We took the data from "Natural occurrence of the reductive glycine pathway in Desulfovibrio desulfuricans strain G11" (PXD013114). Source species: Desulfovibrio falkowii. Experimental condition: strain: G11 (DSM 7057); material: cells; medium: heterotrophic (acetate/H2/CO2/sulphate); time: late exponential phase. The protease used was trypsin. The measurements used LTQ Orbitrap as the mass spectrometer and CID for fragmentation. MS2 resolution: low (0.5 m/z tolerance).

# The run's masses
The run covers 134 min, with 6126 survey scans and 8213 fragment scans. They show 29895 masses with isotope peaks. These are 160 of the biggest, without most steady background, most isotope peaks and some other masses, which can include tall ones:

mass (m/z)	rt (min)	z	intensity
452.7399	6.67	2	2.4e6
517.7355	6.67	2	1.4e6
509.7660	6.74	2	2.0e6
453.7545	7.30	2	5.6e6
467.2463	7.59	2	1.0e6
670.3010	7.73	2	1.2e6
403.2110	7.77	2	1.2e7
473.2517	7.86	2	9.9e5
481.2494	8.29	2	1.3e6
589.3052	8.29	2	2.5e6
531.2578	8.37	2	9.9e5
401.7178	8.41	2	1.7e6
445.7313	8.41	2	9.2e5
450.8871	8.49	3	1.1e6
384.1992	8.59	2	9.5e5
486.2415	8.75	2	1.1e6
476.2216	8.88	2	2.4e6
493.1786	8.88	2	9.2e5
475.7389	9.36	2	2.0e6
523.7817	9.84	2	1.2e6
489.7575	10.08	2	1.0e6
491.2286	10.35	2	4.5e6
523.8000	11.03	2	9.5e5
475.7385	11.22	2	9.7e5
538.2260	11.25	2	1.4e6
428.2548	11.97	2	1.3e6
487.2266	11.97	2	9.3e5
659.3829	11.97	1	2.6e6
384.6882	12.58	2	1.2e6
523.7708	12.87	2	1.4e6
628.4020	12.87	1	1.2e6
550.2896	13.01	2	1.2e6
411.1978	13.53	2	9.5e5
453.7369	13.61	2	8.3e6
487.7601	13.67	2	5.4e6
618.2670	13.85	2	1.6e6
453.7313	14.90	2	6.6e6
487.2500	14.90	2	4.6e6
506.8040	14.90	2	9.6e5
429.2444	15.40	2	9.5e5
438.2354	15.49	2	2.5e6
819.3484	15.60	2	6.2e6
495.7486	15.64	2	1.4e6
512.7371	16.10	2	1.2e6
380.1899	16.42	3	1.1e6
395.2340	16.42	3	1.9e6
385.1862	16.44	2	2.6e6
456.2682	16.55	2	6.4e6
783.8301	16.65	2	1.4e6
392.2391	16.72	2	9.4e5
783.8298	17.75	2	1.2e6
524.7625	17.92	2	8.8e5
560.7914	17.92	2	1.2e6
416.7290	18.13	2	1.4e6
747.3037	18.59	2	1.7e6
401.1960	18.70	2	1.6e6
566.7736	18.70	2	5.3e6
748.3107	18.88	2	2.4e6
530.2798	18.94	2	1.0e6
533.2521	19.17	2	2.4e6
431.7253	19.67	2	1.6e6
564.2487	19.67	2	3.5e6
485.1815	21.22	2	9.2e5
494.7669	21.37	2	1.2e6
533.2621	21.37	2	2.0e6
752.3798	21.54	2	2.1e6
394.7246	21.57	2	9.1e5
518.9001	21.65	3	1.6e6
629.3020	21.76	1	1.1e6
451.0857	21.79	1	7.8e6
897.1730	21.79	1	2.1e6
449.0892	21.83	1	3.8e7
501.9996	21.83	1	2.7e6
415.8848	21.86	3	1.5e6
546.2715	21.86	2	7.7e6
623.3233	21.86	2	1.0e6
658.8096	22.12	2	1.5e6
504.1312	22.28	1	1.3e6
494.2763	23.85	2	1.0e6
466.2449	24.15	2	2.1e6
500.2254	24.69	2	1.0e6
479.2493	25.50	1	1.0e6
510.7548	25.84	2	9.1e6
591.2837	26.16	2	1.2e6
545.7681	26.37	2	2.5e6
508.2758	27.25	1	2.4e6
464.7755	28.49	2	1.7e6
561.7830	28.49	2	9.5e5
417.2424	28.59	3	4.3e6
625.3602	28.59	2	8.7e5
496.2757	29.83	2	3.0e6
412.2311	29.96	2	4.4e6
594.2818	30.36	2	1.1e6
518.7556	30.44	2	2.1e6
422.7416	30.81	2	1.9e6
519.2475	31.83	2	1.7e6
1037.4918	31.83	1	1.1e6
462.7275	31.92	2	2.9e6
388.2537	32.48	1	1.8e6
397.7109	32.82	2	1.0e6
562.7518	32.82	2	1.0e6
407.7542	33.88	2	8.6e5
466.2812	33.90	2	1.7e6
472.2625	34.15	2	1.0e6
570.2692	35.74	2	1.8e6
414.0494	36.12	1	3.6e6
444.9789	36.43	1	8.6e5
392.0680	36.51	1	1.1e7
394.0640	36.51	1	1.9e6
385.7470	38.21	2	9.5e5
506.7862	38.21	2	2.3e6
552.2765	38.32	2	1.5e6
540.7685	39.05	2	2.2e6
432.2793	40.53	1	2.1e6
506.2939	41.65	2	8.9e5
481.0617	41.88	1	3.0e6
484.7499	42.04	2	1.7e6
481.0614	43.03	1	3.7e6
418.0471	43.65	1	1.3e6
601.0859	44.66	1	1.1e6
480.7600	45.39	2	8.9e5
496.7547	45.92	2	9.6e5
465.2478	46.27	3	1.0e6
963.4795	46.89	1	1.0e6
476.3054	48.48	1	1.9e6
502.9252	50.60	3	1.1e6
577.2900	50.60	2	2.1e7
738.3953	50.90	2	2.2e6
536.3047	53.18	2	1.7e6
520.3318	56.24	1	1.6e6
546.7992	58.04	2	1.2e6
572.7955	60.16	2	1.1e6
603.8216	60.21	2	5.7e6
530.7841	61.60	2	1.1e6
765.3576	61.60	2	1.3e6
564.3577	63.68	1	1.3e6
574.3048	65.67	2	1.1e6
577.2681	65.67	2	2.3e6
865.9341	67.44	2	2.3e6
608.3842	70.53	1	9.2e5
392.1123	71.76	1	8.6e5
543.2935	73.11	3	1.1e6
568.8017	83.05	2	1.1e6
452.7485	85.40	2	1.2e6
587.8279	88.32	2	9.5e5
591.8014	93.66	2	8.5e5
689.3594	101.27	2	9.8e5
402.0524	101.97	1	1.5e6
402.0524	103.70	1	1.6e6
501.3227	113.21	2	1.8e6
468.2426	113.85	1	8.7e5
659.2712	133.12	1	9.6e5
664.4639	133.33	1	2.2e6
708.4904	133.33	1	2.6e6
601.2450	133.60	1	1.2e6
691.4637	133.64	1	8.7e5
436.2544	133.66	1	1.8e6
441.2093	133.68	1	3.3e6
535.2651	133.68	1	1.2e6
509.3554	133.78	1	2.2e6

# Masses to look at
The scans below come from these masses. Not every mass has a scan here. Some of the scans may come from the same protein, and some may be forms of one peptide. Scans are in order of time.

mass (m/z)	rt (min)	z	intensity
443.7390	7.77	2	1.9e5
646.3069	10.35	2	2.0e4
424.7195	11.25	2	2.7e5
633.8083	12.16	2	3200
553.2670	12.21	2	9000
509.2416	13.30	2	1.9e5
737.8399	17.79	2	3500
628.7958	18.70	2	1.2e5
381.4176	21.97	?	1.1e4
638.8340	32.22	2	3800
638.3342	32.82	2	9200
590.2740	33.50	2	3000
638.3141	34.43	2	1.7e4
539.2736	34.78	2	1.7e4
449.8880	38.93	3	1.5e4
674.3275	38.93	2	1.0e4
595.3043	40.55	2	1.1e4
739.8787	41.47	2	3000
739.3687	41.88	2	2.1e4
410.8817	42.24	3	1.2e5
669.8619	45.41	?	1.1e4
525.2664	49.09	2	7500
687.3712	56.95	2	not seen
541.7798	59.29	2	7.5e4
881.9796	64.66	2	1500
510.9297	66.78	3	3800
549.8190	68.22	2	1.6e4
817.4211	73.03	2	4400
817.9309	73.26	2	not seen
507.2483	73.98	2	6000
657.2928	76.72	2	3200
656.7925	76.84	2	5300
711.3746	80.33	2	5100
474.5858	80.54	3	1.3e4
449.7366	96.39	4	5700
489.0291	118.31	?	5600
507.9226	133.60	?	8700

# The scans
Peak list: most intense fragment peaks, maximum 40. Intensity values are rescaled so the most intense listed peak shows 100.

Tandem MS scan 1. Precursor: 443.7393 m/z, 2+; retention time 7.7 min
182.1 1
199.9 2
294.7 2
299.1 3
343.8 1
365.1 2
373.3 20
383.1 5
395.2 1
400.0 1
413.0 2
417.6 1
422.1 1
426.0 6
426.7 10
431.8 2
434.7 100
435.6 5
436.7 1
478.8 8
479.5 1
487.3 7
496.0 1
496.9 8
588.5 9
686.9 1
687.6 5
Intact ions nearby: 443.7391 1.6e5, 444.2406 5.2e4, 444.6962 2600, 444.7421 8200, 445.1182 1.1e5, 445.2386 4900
Best candidate: QAVTNPTR [98%]
Peaks accounted for:
182.1 1 ?
199.9 2 ?
294.7 2 ?
299.1 3 b(3)
343.8 1 ?
365.1 2 ?
373.3 20 y(3)
383.1 5 b(4)-NH3
395.2 1 ?
400.0 1 ?
413.0 2 ?
417.6 1 ?
422.1 1 ?
426.0 6 ?
426.7 10 ?
431.8 2 ?
434.7 100 precursor-H2O++
435.6 5 ?
436.7 1 ?
478.8 8 ?
479.5 1 ?
487.3 7 y(4)
496.0 1 ?
496.9 8 ?
588.5 9 y(5)
686.9 1 ?
687.6 5 y(6)

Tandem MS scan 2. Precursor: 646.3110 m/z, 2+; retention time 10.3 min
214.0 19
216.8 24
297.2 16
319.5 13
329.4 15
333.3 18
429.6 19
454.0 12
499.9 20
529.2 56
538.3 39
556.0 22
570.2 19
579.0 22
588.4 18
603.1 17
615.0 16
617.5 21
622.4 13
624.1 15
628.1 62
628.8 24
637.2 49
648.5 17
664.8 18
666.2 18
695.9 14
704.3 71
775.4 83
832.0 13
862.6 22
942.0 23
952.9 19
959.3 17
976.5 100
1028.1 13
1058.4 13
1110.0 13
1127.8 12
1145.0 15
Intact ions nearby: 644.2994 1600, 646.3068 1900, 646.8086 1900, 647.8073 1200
Best candidate: SEVNSAGNEASVK [99%]
Peaks accounted for:
214.0 19 ?
216.8 24 ?
297.2 16 ?
319.5 13 ?
329.4 15 ?
333.3 18 y(3)
429.6 19 ?
454.0 12 ?
499.9 20 ?
529.2 56 ?
538.3 39 y(11)++
556.0 22 ?
570.2 19 b(6)-H2O
579.0 22 ?
588.4 18 b(6)
603.1 17 y(12)++
615.0 16 ?
617.5 21 ?
622.4 13 ?
624.1 15 ?
628.1 62 ?
628.8 24 ?
637.2 49 precursor-H2O++
648.5 17 ?
664.8 18 ?
666.2 18 ?
695.9 14 ?
704.3 71 y(7)
775.4 83 y(8)
832.0 13 ?
862.6 22 y(9)
942.0 23 ?
952.9 19 ?
959.3 17 b(10)
976.5 100 y(10)
1028.1 13 ?
1058.4 13 ?
1110.0 13 ?
1127.8 12 ?
1145.0 15 ?

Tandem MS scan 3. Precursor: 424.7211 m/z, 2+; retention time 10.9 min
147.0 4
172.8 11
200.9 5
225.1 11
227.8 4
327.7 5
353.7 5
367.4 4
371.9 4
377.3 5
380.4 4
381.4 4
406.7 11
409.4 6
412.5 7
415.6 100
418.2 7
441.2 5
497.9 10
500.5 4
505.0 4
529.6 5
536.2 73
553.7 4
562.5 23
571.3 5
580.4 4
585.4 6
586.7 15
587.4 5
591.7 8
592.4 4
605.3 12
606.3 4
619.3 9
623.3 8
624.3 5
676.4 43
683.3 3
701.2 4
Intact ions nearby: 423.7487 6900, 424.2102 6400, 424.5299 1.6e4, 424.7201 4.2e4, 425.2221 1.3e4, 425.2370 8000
Best candidate: no reliable match

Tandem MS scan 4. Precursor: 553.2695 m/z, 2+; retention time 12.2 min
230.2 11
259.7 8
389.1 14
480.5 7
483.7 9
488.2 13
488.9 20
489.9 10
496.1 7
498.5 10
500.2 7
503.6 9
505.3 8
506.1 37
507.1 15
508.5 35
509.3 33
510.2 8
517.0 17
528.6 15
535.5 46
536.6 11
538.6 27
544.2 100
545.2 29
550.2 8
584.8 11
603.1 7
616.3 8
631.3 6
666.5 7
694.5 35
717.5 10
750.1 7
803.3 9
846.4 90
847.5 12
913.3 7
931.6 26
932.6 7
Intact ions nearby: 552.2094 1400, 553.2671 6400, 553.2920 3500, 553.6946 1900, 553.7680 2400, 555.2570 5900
Best candidate: MQETINGNAK [99%]
Peaks accounted for:
230.2 11 ?
259.7 8 ?
389.1 14 b(3) or y(4)
480.5 7 ?
483.7 9 ?
488.2 13 ?
488.9 20 ?
489.9 10 ?
496.1 7 ?
498.5 10 ?
500.2 7 ?
503.6 9 ?
505.3 8 ?
506.1 37 ?
507.1 15 ?
508.5 35 ?
509.3 33 ?
510.2 8 ?
517.0 17 ?
528.6 15 ?
535.5 46 ?
536.6 11 ?
538.6 27 ?
544.2 100 precursor-H2O++
545.2 29 ?
550.2 8 ?
584.8 11 ?
603.1 7 b(5)
616.3 8 y(6)
631.3 6 ?
666.5 7 ?
694.5 35 ?
717.5 10 y(7) or b(6)
750.1 7 ?
803.3 9 ?
846.4 90 y(8)
847.5 12 y(8) isotope
913.3 7 ?
931.6 26 ?
932.6 7 ?

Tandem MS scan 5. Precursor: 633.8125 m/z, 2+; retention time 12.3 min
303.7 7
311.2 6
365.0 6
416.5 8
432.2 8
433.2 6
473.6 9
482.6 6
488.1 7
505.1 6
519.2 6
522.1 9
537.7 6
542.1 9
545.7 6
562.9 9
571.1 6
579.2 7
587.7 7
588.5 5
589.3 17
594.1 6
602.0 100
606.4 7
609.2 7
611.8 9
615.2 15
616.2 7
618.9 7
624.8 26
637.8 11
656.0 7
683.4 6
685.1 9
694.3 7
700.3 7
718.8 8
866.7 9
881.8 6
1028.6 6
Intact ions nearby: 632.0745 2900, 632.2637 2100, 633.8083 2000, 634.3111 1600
Best candidate: C[Propionamide]EEM[Oxidation]KATVIR [90%]
Peaks accounted for:
303.7 7 ?
311.2 6 ?
365.0 6 ?
416.5 8 ?
432.2 8 ?
433.2 6 ?
473.6 9 ?
482.6 6 ?
488.1 7 ?
505.1 6 ?
519.2 6 ?
522.1 9 ?
537.7 6 ?
542.1 9 ?
545.7 6 ?
562.9 9 ?
571.1 6 ?
579.2 7 ?
587.7 7 ?
588.5 5 ?
589.3 17 ?
594.1 6 ?
602.0 100 ?
606.4 7 ?
609.2 7 ?
611.8 9 ?
615.2 15 ?
616.2 7 ?
618.9 7 ?
624.8 26 precursor-H2O++
637.8 11 ?
656.0 7 ?
683.4 6 ?
685.1 9 ?
694.3 7 ?
700.3 7 ?
718.8 8 ?
866.7 9 ?
881.8 6 ?
1028.6 6 ?

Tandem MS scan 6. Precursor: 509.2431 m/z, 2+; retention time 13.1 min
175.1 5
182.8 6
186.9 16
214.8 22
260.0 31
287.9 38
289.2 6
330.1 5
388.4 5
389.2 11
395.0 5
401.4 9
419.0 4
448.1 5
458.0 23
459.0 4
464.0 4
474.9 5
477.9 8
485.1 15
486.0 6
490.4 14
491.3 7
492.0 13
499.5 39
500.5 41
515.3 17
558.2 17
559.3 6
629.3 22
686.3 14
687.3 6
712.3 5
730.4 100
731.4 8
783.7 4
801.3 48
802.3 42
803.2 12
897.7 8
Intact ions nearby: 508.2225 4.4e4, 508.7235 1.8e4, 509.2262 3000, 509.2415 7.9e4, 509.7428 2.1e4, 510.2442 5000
Best candidate: C[Propionamide]ITNPEGGR [99%]
Peaks accounted for:
175.1 5 y(1)
182.8 6 ?
186.9 16 ?
214.8 22 ?
260.0 31 ?
287.9 38 ?
289.2 6 y(3)
330.1 5 ?
388.4 5 ?
389.2 11 b(3)
395.0 5 ?
401.4 9 ?
419.0 4 ?
448.1 5 ?
458.0 23 ?
459.0 4 ?
464.0 4 ?
474.9 5 ?
477.9 8 ?
485.1 15 ?
486.0 6 ?
490.4 14 ?
491.3 7 ?
492.0 13 ?
499.5 39 ?
500.5 41 precursor-H2O++
515.3 17 y(5)
558.2 17 ?
559.3 6 ?
629.3 22 y(6)
686.3 14 ?
687.3 6 ?
712.3 5 ?
730.4 100 y(7)
731.4 8 y(7) isotope
783.7 4 ?
801.3 48 ?
802.3 42 ?
803.2 12 ?
897.7 8 ?

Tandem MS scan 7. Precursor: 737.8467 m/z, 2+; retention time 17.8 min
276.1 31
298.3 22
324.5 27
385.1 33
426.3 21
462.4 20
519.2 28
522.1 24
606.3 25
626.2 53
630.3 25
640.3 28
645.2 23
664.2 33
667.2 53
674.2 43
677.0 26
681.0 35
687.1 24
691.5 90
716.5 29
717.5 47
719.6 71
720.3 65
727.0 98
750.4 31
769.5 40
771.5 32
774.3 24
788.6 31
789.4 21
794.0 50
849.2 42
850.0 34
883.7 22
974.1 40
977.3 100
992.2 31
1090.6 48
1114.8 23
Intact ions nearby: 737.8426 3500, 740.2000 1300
Best candidate: SPAEIQDANSADTR [90%]
Peaks accounted for:
276.1 31 y(2)
298.3 22 ?
324.5 27 ?
385.1 33 b(4)
426.3 21 ?
462.4 20 ?
519.2 28 ?
522.1 24 ?
606.3 25 ?
626.2 53 b(6)
630.3 25 ?
640.3 28 ?
645.2 23 y(6)-H2O
664.2 33 ?
667.2 53 ?
674.2 43 ?
677.0 26 ?
681.0 35 ?
687.1 24 ?
691.5 90 ?
716.5 29 ?
717.5 47 ?
719.6 71 ?
720.3 65 ?
727.0 98 ?
750.4 31 ?
769.5 40 ?
771.5 32 ?
774.3 24 ?
788.6 31 ?
789.4 21 ?
794.0 50 ?
849.2 42 y(8)
850.0 34 ?
883.7 22 ?
974.1 40 ?
977.3 100 y(9)
992.2 31 ?
1090.6 48 y(10)
1114.8 23 ?

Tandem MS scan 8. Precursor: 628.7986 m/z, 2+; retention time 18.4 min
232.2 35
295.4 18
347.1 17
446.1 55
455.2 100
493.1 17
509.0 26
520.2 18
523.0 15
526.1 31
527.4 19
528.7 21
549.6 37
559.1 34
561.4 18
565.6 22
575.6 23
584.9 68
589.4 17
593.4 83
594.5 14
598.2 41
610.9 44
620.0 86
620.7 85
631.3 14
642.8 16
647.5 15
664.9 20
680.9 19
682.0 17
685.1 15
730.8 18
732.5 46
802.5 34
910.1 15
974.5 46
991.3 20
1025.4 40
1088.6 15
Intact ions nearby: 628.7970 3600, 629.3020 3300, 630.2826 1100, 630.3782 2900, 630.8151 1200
Best candidate: APNGDAGVEVDGR [99%]
Peaks accounted for:
232.2 35 y(2)
295.4 18 ?
347.1 17 y(3)
446.1 55 y(4)
455.2 100 b(5)
493.1 17 ?
509.0 26 ?
520.2 18 ?
523.0 15 ?
526.1 31 b(6)
527.4 19 ?
528.7 21 ?
549.6 37 ?
559.1 34 ?
561.4 18 ?
565.6 22 ?
575.6 23 ?
584.9 68 ?
589.4 17 ?
593.4 83 y(12)++
594.5 14 ?
598.2 41 ?
610.9 44 ?
620.0 86 precursor-H2O++
620.7 85 precursor-NH3++
631.3 14 ?
642.8 16 ?
647.5 15 ?
664.9 20 ?
680.9 19 ?
682.0 17 ?
685.1 15 ?
730.8 18 ?
732.5 46 ?
802.5 34 y(8)
910.1 15 ?
974.5 46 y(10)
991.3 20 ?
1025.4 40 b(11)
1088.6 15 y(11)

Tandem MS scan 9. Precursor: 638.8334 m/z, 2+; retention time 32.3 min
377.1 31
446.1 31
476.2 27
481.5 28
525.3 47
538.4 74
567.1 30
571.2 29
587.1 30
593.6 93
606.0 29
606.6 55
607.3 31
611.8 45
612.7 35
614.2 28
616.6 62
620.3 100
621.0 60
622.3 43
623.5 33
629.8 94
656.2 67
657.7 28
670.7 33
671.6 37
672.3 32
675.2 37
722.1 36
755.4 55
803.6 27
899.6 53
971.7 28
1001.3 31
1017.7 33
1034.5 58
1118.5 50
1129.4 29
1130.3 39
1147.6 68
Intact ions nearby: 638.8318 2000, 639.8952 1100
Best candidate: KLMEGEDAAAIK at M+1 [50%]; else EIRREPEGYK [10%]; else another sequence or form [40%]
More than one peptide fits the precursor and some of the fragments.
Peaks accounted for (top candidate):
377.1 31 ?
446.1 31 ?
476.2 27 ?
481.5 28 ?
525.3 47 ?
538.4 74 ?
567.1 30 ?
571.2 29 y(6)-NH3
587.1 30 ?
593.6 93 ?
606.0 29 ?
606.6 55 ?
607.3 31 ?
611.8 45 ?
612.7 35 ?
614.2 28 ?
616.6 62 ?
620.3 100 ?
621.0 60 ?
622.3 43 ?
623.5 33 ?
629.8 94 ?
656.2 67 ?
657.7 28 ?
670.7 33 ?
671.6 37 ?
672.3 32 ?
675.2 37 ?
722.1 36 ?
755.4 55 ?
803.6 27 b(7)
899.6 53 ?
971.7 28 ?
1001.3 31 ?
1017.7 33 ?
1034.5 58 y(10)
1118.5 50 ?
1129.4 29 b(11)
1130.3 39 ?
1147.6 68 y(11)

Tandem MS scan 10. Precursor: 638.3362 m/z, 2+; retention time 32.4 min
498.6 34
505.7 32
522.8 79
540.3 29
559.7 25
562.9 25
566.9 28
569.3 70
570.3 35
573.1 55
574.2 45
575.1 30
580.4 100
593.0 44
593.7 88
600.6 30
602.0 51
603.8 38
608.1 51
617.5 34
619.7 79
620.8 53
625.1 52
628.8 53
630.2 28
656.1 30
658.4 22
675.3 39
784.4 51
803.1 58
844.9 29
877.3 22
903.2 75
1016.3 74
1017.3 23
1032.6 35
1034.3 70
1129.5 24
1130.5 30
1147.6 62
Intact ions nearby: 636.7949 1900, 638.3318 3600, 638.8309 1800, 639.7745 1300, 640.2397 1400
Best candidate: KLMEGEDAAAIK [85%]; else another sequence or form [15%]
Peaks accounted for:
498.6 34 ?
505.7 32 ?
522.8 79 ?
540.3 29 ?
559.7 25 ?
562.9 25 ?
566.9 28 ?
569.3 70 ?
570.3 35 ?
573.1 55 ?
574.2 45 ?
575.1 30 ?
580.4 100 ?
593.0 44 ?
593.7 88 ?
600.6 30 ?
602.0 51 ?
603.8 38 ?
608.1 51 ?
617.5 34 ?
619.7 79 ?
620.8 53 ?
625.1 52 ?
628.8 53 ?
630.2 28 precursor-NH3++
656.1 30 ?
658.4 22 ?
675.3 39 ?
784.4 51 ?
803.1 58 b(7)
844.9 29 ?
877.3 22 ?
903.2 75 y(9)
1016.3 74 b(10)
1017.3 23 b(10) isotope
1032.6 35 ?
1034.3 70 y(10)
1129.5 24 b(11)
1130.5 30 y(11)-NH3
1147.6 62 y(11)

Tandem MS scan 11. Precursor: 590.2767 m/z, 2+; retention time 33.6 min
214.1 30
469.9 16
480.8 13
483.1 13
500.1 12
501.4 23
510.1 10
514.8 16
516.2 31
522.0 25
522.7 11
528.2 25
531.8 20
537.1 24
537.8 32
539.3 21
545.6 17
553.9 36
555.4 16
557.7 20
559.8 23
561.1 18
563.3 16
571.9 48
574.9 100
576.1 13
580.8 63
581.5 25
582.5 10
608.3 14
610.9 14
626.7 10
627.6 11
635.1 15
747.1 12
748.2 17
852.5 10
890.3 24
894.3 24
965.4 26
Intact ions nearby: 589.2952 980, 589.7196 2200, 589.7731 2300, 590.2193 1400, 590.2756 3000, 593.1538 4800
Best candidate: NVAFEEAENR at M+1 [98%]
Peaks accounted for:
214.1 30 b(2)
469.9 16 ?
480.8 13 ?
483.1 13 y(8)++
500.1 12 ?
501.4 23 ?
510.1 10 ?
514.8 16 ?
516.2 31 ?
522.0 25 ?
522.7 11 ?
528.2 25 ?
531.8 20 ?
537.1 24 ?
537.8 32 ?
539.3 21 ?
545.6 17 ?
553.9 36 ?
555.4 16 ?
557.7 20 ?
559.8 23 ?
561.1 18 b(5)
563.3 16 ?
571.9 48 ?
574.9 100 ?
576.1 13 ?
580.8 63 precursor-H2O++
581.5 25 ?
582.5 10 ?
608.3 14 ?
610.9 14 ?
626.7 10 ?
627.6 11 ?
635.1 15 ?
747.1 12 ?
748.2 17 ?
852.5 10 ?
890.3 24 b(8)
894.3 24 y(7)
965.4 26 y(8)

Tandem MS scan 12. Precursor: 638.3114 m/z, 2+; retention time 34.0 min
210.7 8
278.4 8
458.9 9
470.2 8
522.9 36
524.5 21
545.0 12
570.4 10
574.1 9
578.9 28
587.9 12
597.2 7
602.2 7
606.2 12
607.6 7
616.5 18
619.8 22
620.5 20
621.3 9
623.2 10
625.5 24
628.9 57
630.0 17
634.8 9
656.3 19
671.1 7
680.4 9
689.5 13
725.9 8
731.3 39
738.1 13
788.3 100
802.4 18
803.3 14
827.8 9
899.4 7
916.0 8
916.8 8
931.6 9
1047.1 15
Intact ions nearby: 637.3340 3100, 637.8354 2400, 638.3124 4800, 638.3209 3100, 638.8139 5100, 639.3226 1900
Best candidate: EVMQGPGTESLK [90%]
Peaks accounted for:
210.7 8 ?
278.4 8 ?
458.9 9 y(9)++ or y(4)-NH3
470.2 8 b(4)-H2O
522.9 36 ?
524.5 21 ?
545.0 12 b(5)
570.4 10 ?
574.1 9 ?
578.9 28 ?
587.9 12 ?
597.2 7 ?
602.2 7 ?
606.2 12 ?
607.6 7 ?
616.5 18 ?
619.8 22 ?
620.5 20 ?
621.3 9 ?
623.2 10 ?
625.5 24 ?
628.9 57 precursor-H2O++
630.0 17 ?
634.8 9 ?
656.3 19 ?
671.1 7 a(7)
680.4 9 ?
689.5 13 ?
725.9 8 ?
731.3 39 y(7)
738.1 13 ?
788.3 100 y(8)
802.4 18 ?
803.3 14 ?
827.8 9 ?
899.4 7 y(9)-NH3
916.0 8 ?
916.8 8 ?
931.6 9 ?
1047.1 15 y(10)

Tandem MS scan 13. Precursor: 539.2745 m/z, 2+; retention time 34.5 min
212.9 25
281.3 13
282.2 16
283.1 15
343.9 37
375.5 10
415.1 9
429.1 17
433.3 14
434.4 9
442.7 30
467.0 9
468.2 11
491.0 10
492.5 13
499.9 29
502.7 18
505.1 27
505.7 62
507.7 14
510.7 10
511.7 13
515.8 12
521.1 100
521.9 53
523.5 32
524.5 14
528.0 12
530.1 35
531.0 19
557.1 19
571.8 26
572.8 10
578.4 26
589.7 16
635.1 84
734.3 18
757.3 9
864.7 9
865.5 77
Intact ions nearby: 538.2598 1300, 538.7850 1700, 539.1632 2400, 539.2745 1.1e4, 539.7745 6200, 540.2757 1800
Best candidate: VLMVGGAEC[Propionamide]K [99%]
Peaks accounted for:
212.9 25 b(2)
281.3 13 ?
282.2 16 ?
283.1 15 ?
343.9 37 b(3)
375.5 10 ?
415.1 9 a(4)
429.1 17 ?
433.3 14 y(8)++
434.4 9 ?
442.7 30 ?
467.0 9 ?
468.2 11 ?
491.0 10 ?
492.5 13 ?
499.9 29 ?
502.7 18 ?
505.1 27 ?
505.7 62 ?
507.7 14 ?
510.7 10 ?
511.7 13 ?
515.8 12 ?
521.1 100 y(4)
521.9 53 ?
523.5 32 ?
524.5 14 ?
528.0 12 ?
530.1 35 precursor-H2O++
531.0 19 ?
557.1 19 b(6)
571.8 26 ?
572.8 10 ?
578.4 26 y(5)
589.7 16 ?
635.1 84 y(6)
734.3 18 y(7)
757.3 9 b(8)
864.7 9 ?
865.5 77 y(8)

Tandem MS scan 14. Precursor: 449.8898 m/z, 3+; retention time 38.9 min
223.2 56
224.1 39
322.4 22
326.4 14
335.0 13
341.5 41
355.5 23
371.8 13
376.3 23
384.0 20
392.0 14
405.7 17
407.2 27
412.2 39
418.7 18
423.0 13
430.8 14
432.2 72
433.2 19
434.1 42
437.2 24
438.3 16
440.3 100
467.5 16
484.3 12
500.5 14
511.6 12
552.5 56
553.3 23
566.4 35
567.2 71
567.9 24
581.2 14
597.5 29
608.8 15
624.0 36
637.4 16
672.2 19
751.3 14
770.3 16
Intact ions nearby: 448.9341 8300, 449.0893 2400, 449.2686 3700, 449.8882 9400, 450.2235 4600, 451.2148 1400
Best candidate: NHADSLIYGTEK [90%]
Peaks accounted for:
223.2 56 ?
224.1 39 ?
322.4 22 ?
326.4 14 ?
335.0 13 ?
341.5 41 ?
355.5 23 ?
371.8 13 ?
376.3 23 b(7)++
384.0 20 ?
392.0 14 ?
405.7 17 ?
407.2 27 ?
412.2 39 y(7)++ or y(11)+++
418.7 18 ?
423.0 13 ?
430.8 14 ?
432.2 72 ?
433.2 19 ?
434.1 42 y(4)
437.2 24 ?
438.3 16 ?
440.3 100 ?
467.5 16 ?
484.3 12 ?
500.5 14 ?
511.6 12 ?
552.5 56 ?
553.3 23 ?
566.4 35 ?
567.2 71 ?
567.9 24 ?
581.2 14 ?
597.5 29 y(5)
608.8 15 ?
624.0 36 ?
637.4 16 ?
672.2 19 ?
751.3 14 b(7)
770.3 16 ?

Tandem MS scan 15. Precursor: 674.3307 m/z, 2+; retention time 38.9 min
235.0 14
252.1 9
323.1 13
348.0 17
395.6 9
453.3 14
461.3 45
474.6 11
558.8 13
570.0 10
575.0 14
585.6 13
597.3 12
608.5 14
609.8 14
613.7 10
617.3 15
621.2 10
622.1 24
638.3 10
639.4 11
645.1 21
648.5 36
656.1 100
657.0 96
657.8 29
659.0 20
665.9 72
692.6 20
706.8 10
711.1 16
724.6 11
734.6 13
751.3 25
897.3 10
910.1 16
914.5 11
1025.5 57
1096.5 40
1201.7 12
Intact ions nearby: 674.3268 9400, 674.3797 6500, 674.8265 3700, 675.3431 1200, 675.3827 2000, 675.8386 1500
Best candidate: NHADSLIYGTEK [99%]
Peaks accounted for:
235.0 14 b(2)-NH3
252.1 9 b(2)
323.1 13 b(3)
348.0 17 ?
395.6 9 ?
453.3 14 ?
461.3 45 ?
474.6 11 ?
558.8 13 ?
570.0 10 ?
575.0 14 ?
585.6 13 ?
597.3 12 y(5)
608.5 14 ?
609.8 14 ?
613.7 10 ?
617.3 15 y(11)++
621.2 10 b(6)-NH3
622.1 24 ?
638.3 10 b(6)
639.4 11 ?
645.1 21 ?
648.5 36 ?
656.1 100 ?
657.0 96 ?
657.8 29 ?
659.0 20 ?
665.9 72 ?
692.6 20 ?
706.8 10 ?
711.1 16 ?
724.6 11 ?
734.6 13 ?
751.3 25 b(7)
897.3 10 b(8)-NH3
910.1 16 ?
914.5 11 b(8)
1025.5 57 y(9)
1096.5 40 y(10)
1201.7 12 ?

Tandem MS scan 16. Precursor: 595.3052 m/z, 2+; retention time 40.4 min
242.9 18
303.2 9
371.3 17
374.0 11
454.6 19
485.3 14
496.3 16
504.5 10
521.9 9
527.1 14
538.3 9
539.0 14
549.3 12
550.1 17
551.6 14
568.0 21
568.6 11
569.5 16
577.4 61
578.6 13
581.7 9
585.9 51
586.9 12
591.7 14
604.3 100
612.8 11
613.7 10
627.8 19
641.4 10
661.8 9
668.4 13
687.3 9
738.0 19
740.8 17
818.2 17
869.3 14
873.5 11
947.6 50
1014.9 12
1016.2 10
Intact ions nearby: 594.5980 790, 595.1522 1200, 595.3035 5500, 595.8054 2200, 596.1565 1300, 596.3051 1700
Best candidate: LEEDVTSLQR [99%]
Peaks accounted for:
242.9 18 b(2)
303.2 9 ?
371.3 17 ?
374.0 11 ?
454.6 19 ?
485.3 14 ?
496.3 16 ?
504.5 10 ?
521.9 9 ?
527.1 14 ?
538.3 9 ?
539.0 14 ?
549.3 12 ?
550.1 17 ?
551.6 14 ?
568.0 21 b(5)-H2O
568.6 11 ?
569.5 16 ?
577.4 61 ?
578.6 13 ?
581.7 9 ?
585.9 51 ?
586.9 12 ?
591.7 14 ?
604.3 100 y(5)
612.8 11 ?
613.7 10 ?
627.8 19 ?
641.4 10 ?
661.8 9 ?
668.4 13 ?
687.3 9 b(6)
738.0 19 ?
740.8 17 ?
818.2 17 y(7)
869.3 14 b(8)-H2O
873.5 11 ?
947.6 50 y(8)
1014.9 12 ?
1016.2 10 ?

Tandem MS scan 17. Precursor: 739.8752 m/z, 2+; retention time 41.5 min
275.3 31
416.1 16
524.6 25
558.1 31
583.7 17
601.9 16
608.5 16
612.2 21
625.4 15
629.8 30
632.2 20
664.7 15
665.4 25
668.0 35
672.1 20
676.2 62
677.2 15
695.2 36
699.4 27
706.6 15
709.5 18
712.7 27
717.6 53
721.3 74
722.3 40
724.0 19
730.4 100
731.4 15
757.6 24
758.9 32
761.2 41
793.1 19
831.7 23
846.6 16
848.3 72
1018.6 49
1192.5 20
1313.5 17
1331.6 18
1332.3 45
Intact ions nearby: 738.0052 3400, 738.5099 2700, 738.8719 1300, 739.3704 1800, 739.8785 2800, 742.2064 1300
Best candidate: ITASSGLSEEDIQK at M+1 [99%]
Peaks accounted for:
275.3 31 y(2)
416.1 16 ?
524.6 25 ?
558.1 31 ?
583.7 17 ?
601.9 16 ?
608.5 16 ?
612.2 21 b(7)-H2O
625.4 15 ?
629.8 30 ?
632.2 20 y(5)
664.7 15 ?
665.4 25 ?
668.0 35 ?
672.1 20 ?
676.2 62 ?
677.2 15 ?
695.2 36 ?
699.4 27 b(8)-H2O
706.6 15 ?
709.5 18 ?
712.7 27 ?
717.6 53 ?
721.3 74 ?
722.3 40 ?
724.0 19 ?
730.4 100 precursor-H2O++
731.4 15 ?
757.6 24 ?
758.9 32 ?
761.2 41 y(6)
793.1 19 ?
831.7 23 ?
846.6 16 ?
848.3 72 y(7)
1018.6 49 y(9)
1192.5 20 y(11)
1313.5 17 b(13)-H2O
1331.6 18 b(13)
1332.3 45 ?

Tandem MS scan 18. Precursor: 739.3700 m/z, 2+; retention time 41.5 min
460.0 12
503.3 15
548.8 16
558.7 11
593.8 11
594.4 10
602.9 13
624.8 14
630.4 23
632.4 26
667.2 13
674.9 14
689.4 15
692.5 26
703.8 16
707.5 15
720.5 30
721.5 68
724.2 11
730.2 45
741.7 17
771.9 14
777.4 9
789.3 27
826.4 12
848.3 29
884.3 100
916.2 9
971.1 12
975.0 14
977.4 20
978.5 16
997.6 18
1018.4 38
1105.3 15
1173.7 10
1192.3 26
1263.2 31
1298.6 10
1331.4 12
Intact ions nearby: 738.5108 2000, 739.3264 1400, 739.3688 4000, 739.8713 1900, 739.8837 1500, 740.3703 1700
Best candidate: ITASSGLSEEDIQK [99%]
Peaks accounted for:
460.0 12 b(5)
503.3 15 y(4)
548.8 16 ?
558.7 11 ?
593.8 11 ?
594.4 10 ?
602.9 13 ?
624.8 14 ?
630.4 23 b(7)
632.4 26 y(5) or y(12)++
667.2 13 ?
674.9 14 ?
689.4 15 ?
692.5 26 ?
703.8 16 ?
707.5 15 ?
720.5 30 ?
721.5 68 ?
724.2 11 ?
730.2 45 precursor-H2O++
741.7 17 ?
771.9 14 ?
777.4 9 ?
789.3 27 ?
826.4 12 ?
848.3 29 y(7)
884.3 100 ?
916.2 9 ?
971.1 12 ?
975.0 14 ?
977.4 20 ?
978.5 16 ?
997.6 18 ?
1018.4 38 y(9)
1105.3 15 y(10)
1173.7 10 ?
1192.3 26 y(11)
1263.2 31 y(12)
1298.6 10 ?
1331.4 12 b(13)

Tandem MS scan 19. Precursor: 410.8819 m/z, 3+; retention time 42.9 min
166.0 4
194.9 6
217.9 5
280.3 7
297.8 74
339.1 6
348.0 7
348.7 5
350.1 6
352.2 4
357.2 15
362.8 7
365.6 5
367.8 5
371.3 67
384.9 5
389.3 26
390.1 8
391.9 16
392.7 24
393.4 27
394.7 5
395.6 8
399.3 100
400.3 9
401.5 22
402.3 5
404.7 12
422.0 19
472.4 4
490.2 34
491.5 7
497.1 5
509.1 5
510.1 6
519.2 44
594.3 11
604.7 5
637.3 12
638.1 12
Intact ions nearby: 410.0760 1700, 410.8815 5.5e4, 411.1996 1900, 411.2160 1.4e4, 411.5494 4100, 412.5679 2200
Best candidate: GHRQDFTTIR [99%]
Peaks accounted for:
166.0 4 ?
194.9 6 ?
217.9 5 ?
280.3 7 ?
297.8 74 b(5)++
339.1 6 ?
348.0 7 ?
348.7 5 ?
350.1 6 ?
352.2 4 ?
357.2 15 ?
362.8 7 ?
365.6 5 ?
367.8 5 ?
371.3 67 b(6)++
384.9 5 ?
389.3 26 y(3)
390.1 8 y(3) isotope
391.9 16 y(9)+++
392.7 24 ?
393.4 27 ?
394.7 5 ?
395.6 8 ?
399.3 100 ?
400.3 9 ?
401.5 22 ?
402.3 5 ?
404.7 12 ?
422.0 19 b(7)++
472.4 4 ?
490.2 34 y(4)
491.5 7 ?
497.1 5 ?
509.1 5 ?
510.1 6 ?
519.2 44 y(8)++
594.3 11 b(5)
604.7 5 ?
637.3 12 y(5)
638.1 12 ?

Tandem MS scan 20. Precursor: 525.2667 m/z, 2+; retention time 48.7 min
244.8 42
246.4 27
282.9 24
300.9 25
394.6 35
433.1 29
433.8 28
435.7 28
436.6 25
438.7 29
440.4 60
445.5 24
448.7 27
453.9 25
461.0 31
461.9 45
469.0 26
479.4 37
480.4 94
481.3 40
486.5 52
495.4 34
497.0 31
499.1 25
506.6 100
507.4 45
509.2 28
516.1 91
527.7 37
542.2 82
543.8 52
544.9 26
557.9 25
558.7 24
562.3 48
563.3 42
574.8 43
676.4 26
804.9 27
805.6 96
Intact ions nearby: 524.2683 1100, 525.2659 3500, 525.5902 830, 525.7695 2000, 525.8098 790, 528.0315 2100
Best candidate: MLELTESAR [99%]
Peaks accounted for:
244.8 42 ?
246.4 27 ?
282.9 24 ?
300.9 25 ?
394.6 35 ?
433.1 29 ?
433.8 28 ?
435.7 28 ?
436.6 25 ?
438.7 29 ?
440.4 60 ?
445.5 24 ?
448.7 27 ?
453.9 25 ?
461.0 31 ?
461.9 45 y(4)
469.0 26 ?
479.4 37 ?
480.4 94 ?
481.3 40 ?
486.5 52 ?
495.4 34 ?
497.0 31 ?
499.1 25 ?
506.6 100 ?
507.4 45 ?
509.2 28 ?
516.1 91 precursor-H2O++
527.7 37 ?
542.2 82 ?
543.8 52 ?
544.9 26 ?
557.9 25 ?
558.7 24 ?
562.3 48 ?
563.3 42 ?
574.8 43 ?
676.4 26 y(6)
804.9 27 ?
805.6 96 y(7)

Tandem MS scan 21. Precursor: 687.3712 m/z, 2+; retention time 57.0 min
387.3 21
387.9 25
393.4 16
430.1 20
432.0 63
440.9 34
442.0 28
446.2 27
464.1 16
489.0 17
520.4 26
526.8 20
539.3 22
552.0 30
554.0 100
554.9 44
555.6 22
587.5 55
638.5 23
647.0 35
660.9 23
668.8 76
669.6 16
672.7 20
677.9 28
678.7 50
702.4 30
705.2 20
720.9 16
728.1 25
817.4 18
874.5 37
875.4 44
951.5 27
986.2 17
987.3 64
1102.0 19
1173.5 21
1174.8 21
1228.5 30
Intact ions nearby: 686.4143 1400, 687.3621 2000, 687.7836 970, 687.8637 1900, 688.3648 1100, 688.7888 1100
Best candidate: SLADLGDKADAAVK [90%]
Peaks accounted for:
387.3 21 b(4)
387.9 25 ?
393.4 16 ?
430.1 20 ?
432.0 63 ?
440.9 34 ?
442.0 28 ?
446.2 27 ?
464.1 16 ?
489.0 17 ?
520.4 26 ?
526.8 20 ?
539.3 22 b(6)-H2O
552.0 30 y(11)++
554.0 100 ?
554.9 44 ?
555.6 22 ?
587.5 55 y(12)++
638.5 23 ?
647.0 35 ?
660.9 23 ?
668.8 76 ?
669.6 16 ?
672.7 20 ?
677.9 28 ?
678.7 50 precursor-H2O++
702.4 30 y(7)
705.2 20 ?
720.9 16 ?
728.1 25 ?
817.4 18 y(8)
874.5 37 y(9)
875.4 44 ?
951.5 27 ?
986.2 17 b(10)
987.3 64 y(10)
1102.0 19 ?
1173.5 21 y(12)
1174.8 21 ?
1228.5 30 ?

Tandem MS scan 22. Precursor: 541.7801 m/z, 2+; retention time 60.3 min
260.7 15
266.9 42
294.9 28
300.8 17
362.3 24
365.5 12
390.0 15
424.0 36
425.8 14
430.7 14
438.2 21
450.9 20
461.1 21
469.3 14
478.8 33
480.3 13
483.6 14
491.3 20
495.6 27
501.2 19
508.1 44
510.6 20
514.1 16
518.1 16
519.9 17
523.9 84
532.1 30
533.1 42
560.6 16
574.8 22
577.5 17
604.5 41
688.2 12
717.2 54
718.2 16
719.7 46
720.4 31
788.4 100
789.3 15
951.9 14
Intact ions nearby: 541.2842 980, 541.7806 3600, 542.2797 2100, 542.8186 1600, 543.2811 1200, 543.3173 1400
Best candidate: MYAIIETGGK [99%]
Peaks accounted for:
260.7 15 ?
266.9 42 a(2)
294.9 28 b(2)
300.8 17 ?
362.3 24 y(4)
365.5 12 ?
390.0 15 ?
424.0 36 ?
425.8 14 ?
430.7 14 ?
438.2 21 ?
450.9 20 ?
461.1 21 b(4)-H2O
469.3 14 ?
478.8 33 ?
480.3 13 ?
483.6 14 ?
491.3 20 y(5)
495.6 27 ?
501.2 19 ?
508.1 44 ?
510.6 20 ?
514.1 16 ?
518.1 16 ?
519.9 17 ?
523.9 84 ?
532.1 30 ?
533.1 42 precursor-H2O++
560.6 16 ?
574.8 22 ?
577.5 17 ?
604.5 41 y(6)
688.2 12 ?
717.2 54 y(7)
718.2 16 y(7) isotope
719.7 46 ?
720.4 31 ?
788.4 100 y(8)
789.3 15 y(8) isotope
951.9 14 ?

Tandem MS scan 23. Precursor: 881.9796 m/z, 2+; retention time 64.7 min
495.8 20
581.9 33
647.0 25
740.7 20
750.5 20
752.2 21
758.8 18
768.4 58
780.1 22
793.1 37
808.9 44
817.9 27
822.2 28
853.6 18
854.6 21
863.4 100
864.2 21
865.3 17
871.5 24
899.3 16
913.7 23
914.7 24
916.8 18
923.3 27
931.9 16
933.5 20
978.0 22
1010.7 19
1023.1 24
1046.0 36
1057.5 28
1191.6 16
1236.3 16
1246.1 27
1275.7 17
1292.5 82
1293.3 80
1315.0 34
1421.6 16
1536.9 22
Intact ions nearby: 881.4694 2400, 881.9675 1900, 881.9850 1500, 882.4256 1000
Best candidate: IINEPTAASLAYGADKK at M+1 [80%]; else another sequence or form [20%]
Peaks accounted for:
495.8 20 ?
581.9 33 ?
647.0 25 y(13)++
740.7 20 ?
750.5 20 ?
752.2 21 y(7)
758.8 18 ?
768.4 58 y(15)++
780.1 22 ?
793.1 37 ?
808.9 44 ?
817.9 27 ?
822.2 28 ?
853.6 18 ?
854.6 21 ?
863.4 100 ?
864.2 21 ?
865.3 17 ?
871.5 24 ?
899.3 16 ?
913.7 23 ?
914.7 24 ?
916.8 18 ?
923.3 27 ?
931.9 16 ?
933.5 20 ?
978.0 22 ?
1010.7 19 ?
1023.1 24 ?
1046.0 36 ?
1057.5 28 ?
1191.6 16 ?
1236.3 16 ?
1246.1 27 ?
1275.7 17 ?
1292.5 82 y(13)
1293.3 80 y(13) isotope
1315.0 34 ?
1421.6 16 y(14)
1536.9 22 ?

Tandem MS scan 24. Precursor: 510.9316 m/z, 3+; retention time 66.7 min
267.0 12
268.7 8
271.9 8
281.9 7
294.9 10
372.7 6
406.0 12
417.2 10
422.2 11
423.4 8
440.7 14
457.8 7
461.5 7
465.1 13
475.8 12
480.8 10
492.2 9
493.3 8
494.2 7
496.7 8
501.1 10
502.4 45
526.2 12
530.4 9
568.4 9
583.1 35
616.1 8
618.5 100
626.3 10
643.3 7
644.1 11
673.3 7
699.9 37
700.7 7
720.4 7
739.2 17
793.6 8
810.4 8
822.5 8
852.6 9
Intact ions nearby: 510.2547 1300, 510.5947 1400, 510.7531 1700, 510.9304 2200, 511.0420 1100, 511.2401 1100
Best candidate: MYAIIETGGKQYR at M+1 [60%]; else another sequence or form [40%]
Peaks accounted for:
267.0 12 a(2)
268.7 8 ?
271.9 8 ?
281.9 7 ?
294.9 10 ?
372.7 6 ?
406.0 12 ?
417.2 10 ?
422.2 11 ?
423.4 8 ?
440.7 14 ?
457.8 7 ?
461.5 7 ?
465.1 13 ?
475.8 12 ?
480.8 10 ?
492.2 9 ?
493.3 8 ?
494.2 7 ?
496.7 8 ?
501.1 10 ?
502.4 45 ?
526.2 12 y(9)++
530.4 9 ?
568.4 9 ?
583.1 35 y(10)++
616.1 8 ?
618.5 100 y(11)++
626.3 10 ?
643.3 7 ?
644.1 11 ?
673.3 7 ?
699.9 37 y(12)++
700.7 7 ?
720.4 7 ?
739.2 17 ?
793.6 8 ?
810.4 8 ?
822.5 8 b(7)
852.6 9 ?

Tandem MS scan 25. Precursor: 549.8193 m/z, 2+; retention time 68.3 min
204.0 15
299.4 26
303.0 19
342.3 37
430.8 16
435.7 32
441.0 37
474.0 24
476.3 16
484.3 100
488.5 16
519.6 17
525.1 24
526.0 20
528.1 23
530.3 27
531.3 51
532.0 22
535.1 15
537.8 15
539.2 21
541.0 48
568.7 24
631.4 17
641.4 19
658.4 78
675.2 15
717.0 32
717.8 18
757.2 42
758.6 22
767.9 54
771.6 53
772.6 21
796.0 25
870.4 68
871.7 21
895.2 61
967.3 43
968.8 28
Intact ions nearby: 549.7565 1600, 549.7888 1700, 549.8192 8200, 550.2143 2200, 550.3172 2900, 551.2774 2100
Best candidate: MPLVQQVVGK [99%]
Peaks accounted for:
204.0 15 y(2)
299.4 26 ?
303.0 19 y(3)
342.3 37 ?
430.8 16 ?
435.7 32 y(8)++
441.0 37 b(4)
474.0 24 ?
476.3 16 ?
484.3 100 y(9)++
488.5 16 ?
519.6 17 ?
525.1 24 ?
526.0 20 ?
528.1 23 ?
530.3 27 y(5)
531.3 51 ?
532.0 22 ?
535.1 15 ?
537.8 15 ?
539.2 21 ?
541.0 48 precursor-H2O++
568.7 24 ?
631.4 17 ?
641.4 19 ?
658.4 78 y(6)
675.2 15 ?
717.0 32 ?
717.8 18 ?
757.2 42 y(7)
758.6 22 ?
767.9 54 ?
771.6 53 ?
772.6 21 ?
796.0 25 ?
870.4 68 y(8)
871.7 21 ?
895.2 61 b(8)
967.3 43 y(9)
968.8 28 ?

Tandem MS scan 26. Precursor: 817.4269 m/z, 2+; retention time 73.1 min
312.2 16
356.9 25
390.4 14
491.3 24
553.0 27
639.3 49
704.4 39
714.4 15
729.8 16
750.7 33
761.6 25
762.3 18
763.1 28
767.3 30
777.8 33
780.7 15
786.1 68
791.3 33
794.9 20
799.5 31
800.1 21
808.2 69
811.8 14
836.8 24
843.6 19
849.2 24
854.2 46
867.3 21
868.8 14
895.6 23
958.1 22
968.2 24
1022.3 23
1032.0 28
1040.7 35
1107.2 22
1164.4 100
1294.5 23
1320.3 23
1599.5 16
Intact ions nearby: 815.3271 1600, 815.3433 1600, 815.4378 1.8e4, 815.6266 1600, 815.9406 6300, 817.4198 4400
Best candidate: IINEPTAASLAYGADK [90%]
Peaks accounted for:
312.2 16 ?
356.9 25 ?
390.4 14 ?
491.3 24 ?
553.0 27 y(5)
639.3 49 ?
704.4 39 y(14)++
714.4 15 ?
729.8 16 ?
750.7 33 ?
761.6 25 ?
762.3 18 ?
763.1 28 ?
767.3 30 ?
777.8 33 ?
780.7 15 ?
786.1 68 ?
791.3 33 ?
794.9 20 ?
799.5 31 ?
800.1 21 ?
808.2 69 precursor-H2O++
811.8 14 ?
836.8 24 ?
843.6 19 ?
849.2 24 ?
854.2 46 ?
867.3 21 ?
868.8 14 ?
895.6 23 ?
958.1 22 ?
968.2 24 ?
1022.3 23 ?
1032.0 28 ?
1040.7 35 ?
1107.2 22 ?
1164.4 100 y(12)
1294.5 23 ?
1320.3 23 ?
1599.5 16 ?

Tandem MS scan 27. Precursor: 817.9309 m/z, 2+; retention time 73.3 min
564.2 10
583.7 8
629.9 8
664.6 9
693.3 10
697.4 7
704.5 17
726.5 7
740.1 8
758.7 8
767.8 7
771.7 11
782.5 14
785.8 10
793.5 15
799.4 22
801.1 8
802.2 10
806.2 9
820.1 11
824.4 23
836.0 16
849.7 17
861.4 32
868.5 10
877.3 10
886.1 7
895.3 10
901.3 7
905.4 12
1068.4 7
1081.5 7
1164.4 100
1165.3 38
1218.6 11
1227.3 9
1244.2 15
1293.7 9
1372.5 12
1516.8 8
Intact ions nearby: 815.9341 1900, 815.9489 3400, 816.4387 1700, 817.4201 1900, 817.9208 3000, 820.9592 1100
Best candidate: IINEPTAASLAYGADK at M+1 [99%]
Peaks accounted for:
564.2 10 ?
583.7 8 ?
629.9 8 ?
664.6 9 ?
693.3 10 ?
697.4 7 ?
704.5 17 y(14)++
726.5 7 ?
740.1 8 ?
758.7 8 ?
767.8 7 ?
771.7 11 ?
782.5 14 ?
785.8 10 ?
793.5 15 ?
799.4 22 ?
801.1 8 ?
802.2 10 ?
806.2 9 y(8)-H2O
820.1 11 ?
824.4 23 y(8)
836.0 16 ?
849.7 17 ?
861.4 32 ?
868.5 10 ?
877.3 10 y(9)-H2O
886.1 7 ?
895.3 10 y(9)
901.3 7 ?
905.4 12 ?
1068.4 7 ?
1081.5 7 b(11)
1164.4 100 y(12)
1165.3 38 y(12) isotope
1218.6 11 ?
1227.3 9 ?
1244.2 15 ?
1293.7 9 y(13)
1372.5 12 b(14)
1516.8 8 ?

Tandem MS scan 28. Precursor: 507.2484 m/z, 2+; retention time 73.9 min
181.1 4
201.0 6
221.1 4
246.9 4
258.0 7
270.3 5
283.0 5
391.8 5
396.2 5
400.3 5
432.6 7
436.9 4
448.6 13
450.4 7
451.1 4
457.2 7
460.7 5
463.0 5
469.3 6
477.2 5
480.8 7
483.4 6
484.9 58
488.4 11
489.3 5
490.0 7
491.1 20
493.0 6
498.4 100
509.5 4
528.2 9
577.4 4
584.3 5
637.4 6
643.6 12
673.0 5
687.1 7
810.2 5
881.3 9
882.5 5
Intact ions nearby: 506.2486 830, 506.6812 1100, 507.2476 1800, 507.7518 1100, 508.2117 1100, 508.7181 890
Best candidate: QELDAYFK [65%]; else another sequence or form [35%]
Peaks accounted for:
181.1 4 ?
201.0 6 ?
221.1 4 ?
246.9 4 ?
258.0 7 b(2)
270.3 5 ?
283.0 5 ?
391.8 5 ?
396.2 5 ?
400.3 5 ?
432.6 7 ?
436.9 4 ?
448.6 13 ?
450.4 7 ?
451.1 4 ?
457.2 7 y(3)
460.7 5 ?
463.0 5 ?
469.3 6 b(4)-NH3
477.2 5 ?
480.8 7 ?
483.4 6 ?
484.9 58 ?
488.4 11 ?
489.3 5 ?
490.0 7 ?
491.1 20 ?
493.0 6 ?
498.4 100 precursor-H2O++
509.5 4 ?
528.2 9 y(4)
577.4 4 ?
584.3 5 ?
637.4 6 ?
643.6 12 y(5)
673.0 5 ?
687.1 7 ?
810.2 5 ?
881.3 9 ?
882.5 5 ?

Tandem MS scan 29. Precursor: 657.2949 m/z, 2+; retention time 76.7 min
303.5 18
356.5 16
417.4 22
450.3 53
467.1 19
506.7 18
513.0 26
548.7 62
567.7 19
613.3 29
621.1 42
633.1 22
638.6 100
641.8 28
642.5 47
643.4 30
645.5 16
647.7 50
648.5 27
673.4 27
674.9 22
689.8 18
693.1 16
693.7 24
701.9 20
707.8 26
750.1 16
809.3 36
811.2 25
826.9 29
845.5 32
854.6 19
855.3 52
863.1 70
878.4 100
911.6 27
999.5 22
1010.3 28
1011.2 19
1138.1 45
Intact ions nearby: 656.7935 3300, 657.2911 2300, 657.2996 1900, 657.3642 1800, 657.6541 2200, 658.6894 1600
Best candidate: DTSMGEEIFQR at M+1 [99%]
Peaks accounted for:
303.5 18 ?
356.5 16 ?
417.4 22 ?
450.3 53 y(3)
467.1 19 ?
506.7 18 ?
513.0 26 ?
548.7 62 y(9)++
567.7 19 ?
613.3 29 ?
621.1 42 b(6)
633.1 22 ?
638.6 100 ?
641.8 28 ?
642.5 47 ?
643.4 30 ?
645.5 16 ?
647.7 50 precursor-H2O++
648.5 27 ?
673.4 27 ?
674.9 22 ?
689.8 18 ?
693.1 16 ?
693.7 24 ?
701.9 20 ?
707.8 26 ?
750.1 16 b(7)
809.3 36 ?
811.2 25 ?
826.9 29 ?
845.5 32 ?
854.6 19 ?
855.3 52 ?
863.1 70 b(8)
878.4 100 y(7)
911.6 27 ?
999.5 22 ?
1010.3 28 b(9)
1011.2 19 b(9) isotope
1138.1 45 ?

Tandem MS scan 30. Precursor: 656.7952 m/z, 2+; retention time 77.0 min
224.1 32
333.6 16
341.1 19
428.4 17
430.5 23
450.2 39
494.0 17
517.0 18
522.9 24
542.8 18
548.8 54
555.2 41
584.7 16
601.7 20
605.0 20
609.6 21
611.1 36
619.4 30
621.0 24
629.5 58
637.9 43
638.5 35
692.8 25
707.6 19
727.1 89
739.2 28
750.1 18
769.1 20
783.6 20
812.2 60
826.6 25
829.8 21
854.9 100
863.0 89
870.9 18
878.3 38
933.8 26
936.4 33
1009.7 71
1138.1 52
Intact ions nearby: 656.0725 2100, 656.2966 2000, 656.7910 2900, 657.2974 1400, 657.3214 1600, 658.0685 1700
Best candidate: DTSMGEEIFQR [99%]
Peaks accounted for:
224.1 32 ?
333.6 16 ?
341.1 19 ?
428.4 17 ?
430.5 23 ?
450.2 39 y(3)
494.0 17 ?
517.0 18 ?
522.9 24 ?
542.8 18 ?
548.8 54 y(9)++
555.2 41 ?
584.7 16 ?
601.7 20 ?
605.0 20 ?
609.6 21 ?
611.1 36 ?
619.4 30 ?
621.0 24 b(6)
629.5 58 ?
637.9 43 ?
638.5 35 ?
692.8 25 ?
707.6 19 ?
727.1 89 ?
739.2 28 ?
750.1 18 b(7)
769.1 20 ?
783.6 20 ?
812.2 60 ?
826.6 25 ?
829.8 21 ?
854.9 100 ?
863.0 89 ?
870.9 18 ?
878.3 38 y(7)
933.8 26 ?
936.4 33 ?
1009.7 71 y(8)
1138.1 52 b(10)

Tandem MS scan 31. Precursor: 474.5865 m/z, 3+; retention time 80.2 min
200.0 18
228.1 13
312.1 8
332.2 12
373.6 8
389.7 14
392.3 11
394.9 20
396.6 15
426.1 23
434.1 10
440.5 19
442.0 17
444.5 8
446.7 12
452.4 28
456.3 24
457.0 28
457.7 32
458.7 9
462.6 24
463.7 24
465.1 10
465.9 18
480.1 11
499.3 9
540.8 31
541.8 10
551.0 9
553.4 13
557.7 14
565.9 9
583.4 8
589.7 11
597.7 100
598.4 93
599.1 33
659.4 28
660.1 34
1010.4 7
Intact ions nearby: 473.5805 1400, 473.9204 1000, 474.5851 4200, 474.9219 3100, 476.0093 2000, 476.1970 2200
Best candidate: NLNAEDVLLQHR [99%]
Peaks accounted for:
200.0 18 ?
228.1 13 b(2)
312.1 8 y(2)
332.2 12 ?
373.6 8 ?
389.7 14 ?
392.3 11 ?
394.9 20 ?
396.6 15 ?
426.1 23 ?
434.1 10 ?
440.5 19 y(3)
442.0 17 ?
444.5 8 ?
446.7 12 ?
452.4 28 ?
456.3 24 ?
457.0 28 ?
457.7 32 ?
458.7 9 ?
462.6 24 ?
463.7 24 ?
465.1 10 ?
465.9 18 ?
480.1 11 ?
499.3 9 ?
540.8 31 y(9)++
541.8 10 ?
551.0 9 ?
553.4 13 y(4)
557.7 14 ?
565.9 9 ?
583.4 8 ?
589.7 11 ?
597.7 100 y(10)++
598.4 93 ?
599.1 33 ?
659.4 28 ?
660.1 34 ?
1010.4 7 ?

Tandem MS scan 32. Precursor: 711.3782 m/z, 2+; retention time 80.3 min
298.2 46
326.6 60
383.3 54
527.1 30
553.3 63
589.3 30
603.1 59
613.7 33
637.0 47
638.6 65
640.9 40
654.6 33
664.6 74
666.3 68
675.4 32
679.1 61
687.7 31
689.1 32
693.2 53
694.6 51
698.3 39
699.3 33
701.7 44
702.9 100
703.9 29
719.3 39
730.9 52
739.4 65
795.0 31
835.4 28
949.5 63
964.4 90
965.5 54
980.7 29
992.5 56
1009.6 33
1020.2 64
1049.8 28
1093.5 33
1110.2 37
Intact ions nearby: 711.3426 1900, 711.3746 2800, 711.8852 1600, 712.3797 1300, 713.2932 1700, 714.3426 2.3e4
Best candidate: NLNAEDVLLQHR [99%]
Peaks accounted for:
298.2 46 ?
326.6 60 ?
383.3 54 y(6)++
527.1 30 ?
553.3 63 y(4)
589.3 30 y(10)-H2O++ or y(10)-NH3++
603.1 59 ?
613.7 33 ?
637.0 47 ?
638.6 65 ?
640.9 40 ?
654.6 33 y(11)++
664.6 74 ?
666.3 68 y(5)
675.4 32 ?
679.1 61 ?
687.7 31 ?
689.1 32 ?
693.2 53 ?
694.6 51 ?
698.3 39 ?
699.3 33 ?
701.7 44 ?
702.9 100 ?
703.9 29 ?
719.3 39 ?
730.9 52 ?
739.4 65 ?
795.0 31 ?
835.4 28 ?
949.5 63 ?
964.4 90 ?
965.5 54 ?
980.7 29 ?
992.5 56 ?
1009.6 33 y(8)
1020.2 64 ?
1049.8 28 ?
1093.5 33 ?
1110.2 37 ?

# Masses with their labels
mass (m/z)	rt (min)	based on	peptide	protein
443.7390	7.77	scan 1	QAVTNPTR	dnaK
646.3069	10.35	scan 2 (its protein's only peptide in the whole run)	SEVNSAGNEASVK	Uncharacterized protein (A0ABQ0E7W1) (rests on one peptide)
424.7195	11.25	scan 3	not assigned	-
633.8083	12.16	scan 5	C[Propionamide]EEM[Oxidation]KATVIR	-
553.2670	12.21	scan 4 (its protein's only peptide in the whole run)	MQETINGNAK	NADH-quinone oxidoreductase subunit C (A0ABQ0E543) (rests on one peptide)
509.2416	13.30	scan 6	C[Propionamide]ITNPEGGR	dnaK
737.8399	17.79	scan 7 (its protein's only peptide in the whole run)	SPAEIQDANSADTR	Glycoside hydrolase family 57 protein (A0ABQ0EAN3) (rests on one peptide)
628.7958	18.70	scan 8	APNGDAGVEVDGR	dnaK
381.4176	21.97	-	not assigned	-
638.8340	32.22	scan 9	KLMEGEDAAAIK at M+1 (uncertain)	dnaK, if the peptide is right
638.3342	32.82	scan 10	KLMEGEDAAAIK	dnaK
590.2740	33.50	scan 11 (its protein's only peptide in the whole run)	NVAFEEAENR at M+1	Ornithine carbamoyltransferase (A0ABQ0E690) (rests on one peptide)
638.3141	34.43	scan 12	EVMQGPGTESLK	Efflux RND transporter periplasmic adaptor subunit (A0ABQ0E4K2)
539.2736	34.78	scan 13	VLMVGGAEC[Propionamide]K	Large ribosomal subunit protein bL21 (A0ABQ0ECX0)
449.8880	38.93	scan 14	NHADSLIYGTEK	dnaK
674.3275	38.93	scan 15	NHADSLIYGTEK	dnaK
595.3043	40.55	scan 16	LEEDVTSLQR	Efflux RND transporter periplasmic adaptor subunit (A0ABQ0E4K2)
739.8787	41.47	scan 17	ITASSGLSEEDIQK at M+1	dnaK
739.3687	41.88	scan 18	ITASSGLSEEDIQK	dnaK
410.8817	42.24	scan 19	GHRQDFTTIR	Large ribosomal subunit protein bL21 (A0ABQ0ECX0)
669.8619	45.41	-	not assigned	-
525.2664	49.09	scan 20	MLELTESAR	IscA/HesB family protein (A0ABQ0E8L7)
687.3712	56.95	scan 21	SLADLGDKADAAVK	dnaK
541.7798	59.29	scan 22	MYAIIETGGK	Large ribosomal subunit protein bL21 (A0ABQ0ECX0)
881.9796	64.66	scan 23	IINEPTAASLAYGADKK at M+1 (uncertain)	dnaK, if the peptide is right
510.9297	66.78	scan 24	MYAIIETGGKQYR at M+1 (uncertain)	Large ribosomal subunit protein bL21 (A0ABQ0ECX0), if the peptide is right
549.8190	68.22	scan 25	MPLVQQVVGK	dnaK
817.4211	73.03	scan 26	IINEPTAASLAYGADK	dnaK
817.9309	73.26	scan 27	IINEPTAASLAYGADK at M+1	dnaK
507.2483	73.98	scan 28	QELDAYFK (uncertain)	IscA/HesB family protein (A0ABQ0E8L7), if the peptide is right
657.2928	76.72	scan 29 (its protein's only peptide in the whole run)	DTSMGEEIFQR at M+1	Ornithine carbamoyltransferase (A0ABQ0E690) (rests on one peptide)
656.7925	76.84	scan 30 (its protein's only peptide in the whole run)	DTSMGEEIFQR	Ornithine carbamoyltransferase (A0ABQ0E690) (rests on one peptide)
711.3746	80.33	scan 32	NLNAEDVLLQHR	Phosphoenolpyruvate synthase (A0ABQ0E6B7)
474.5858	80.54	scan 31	NLNAEDVLLQHR	Phosphoenolpyruvate synthase (A0ABQ0E6B7)
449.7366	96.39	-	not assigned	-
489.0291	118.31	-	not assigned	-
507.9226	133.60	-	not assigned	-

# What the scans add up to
- Scans 1, 6, 8, 10, 14, 15, 17, 18, 21, 25, 26 and 27: 9 peptides of Chaperone protein DnaK (dnaK, A0ABQ0E4B6). These scans cover residues 26-34, 56-63, 95-107, 167-182, 340-349, 495-508, 531-556 and 568-579 of its 638 residues. Scans 9 and 23 may belong here too.
- Scans 11, 29 and 30: 2 peptides of Ornithine carbamoyltransferase (Defa_06400, A0ABQ0E690). These scans cover residues 281-291 and 309-318 of its 339 residues.
- Scans 12 and 16: 2 peptides of Efflux RND transporter periplasmic adaptor subunit (Defa_01250, A0ABQ0E4K2). These scans cover residues 97-108 and 145-154 of its 314 residues.
- Scans 13, 19 and 22: 3 peptides of Large ribosomal subunit protein bL21 (rplU_1, A0ABQ0ECX0). These scans cover residues 1-10, 38-47 and 87-96 of its 102 residues. Scan 24 may belong here too.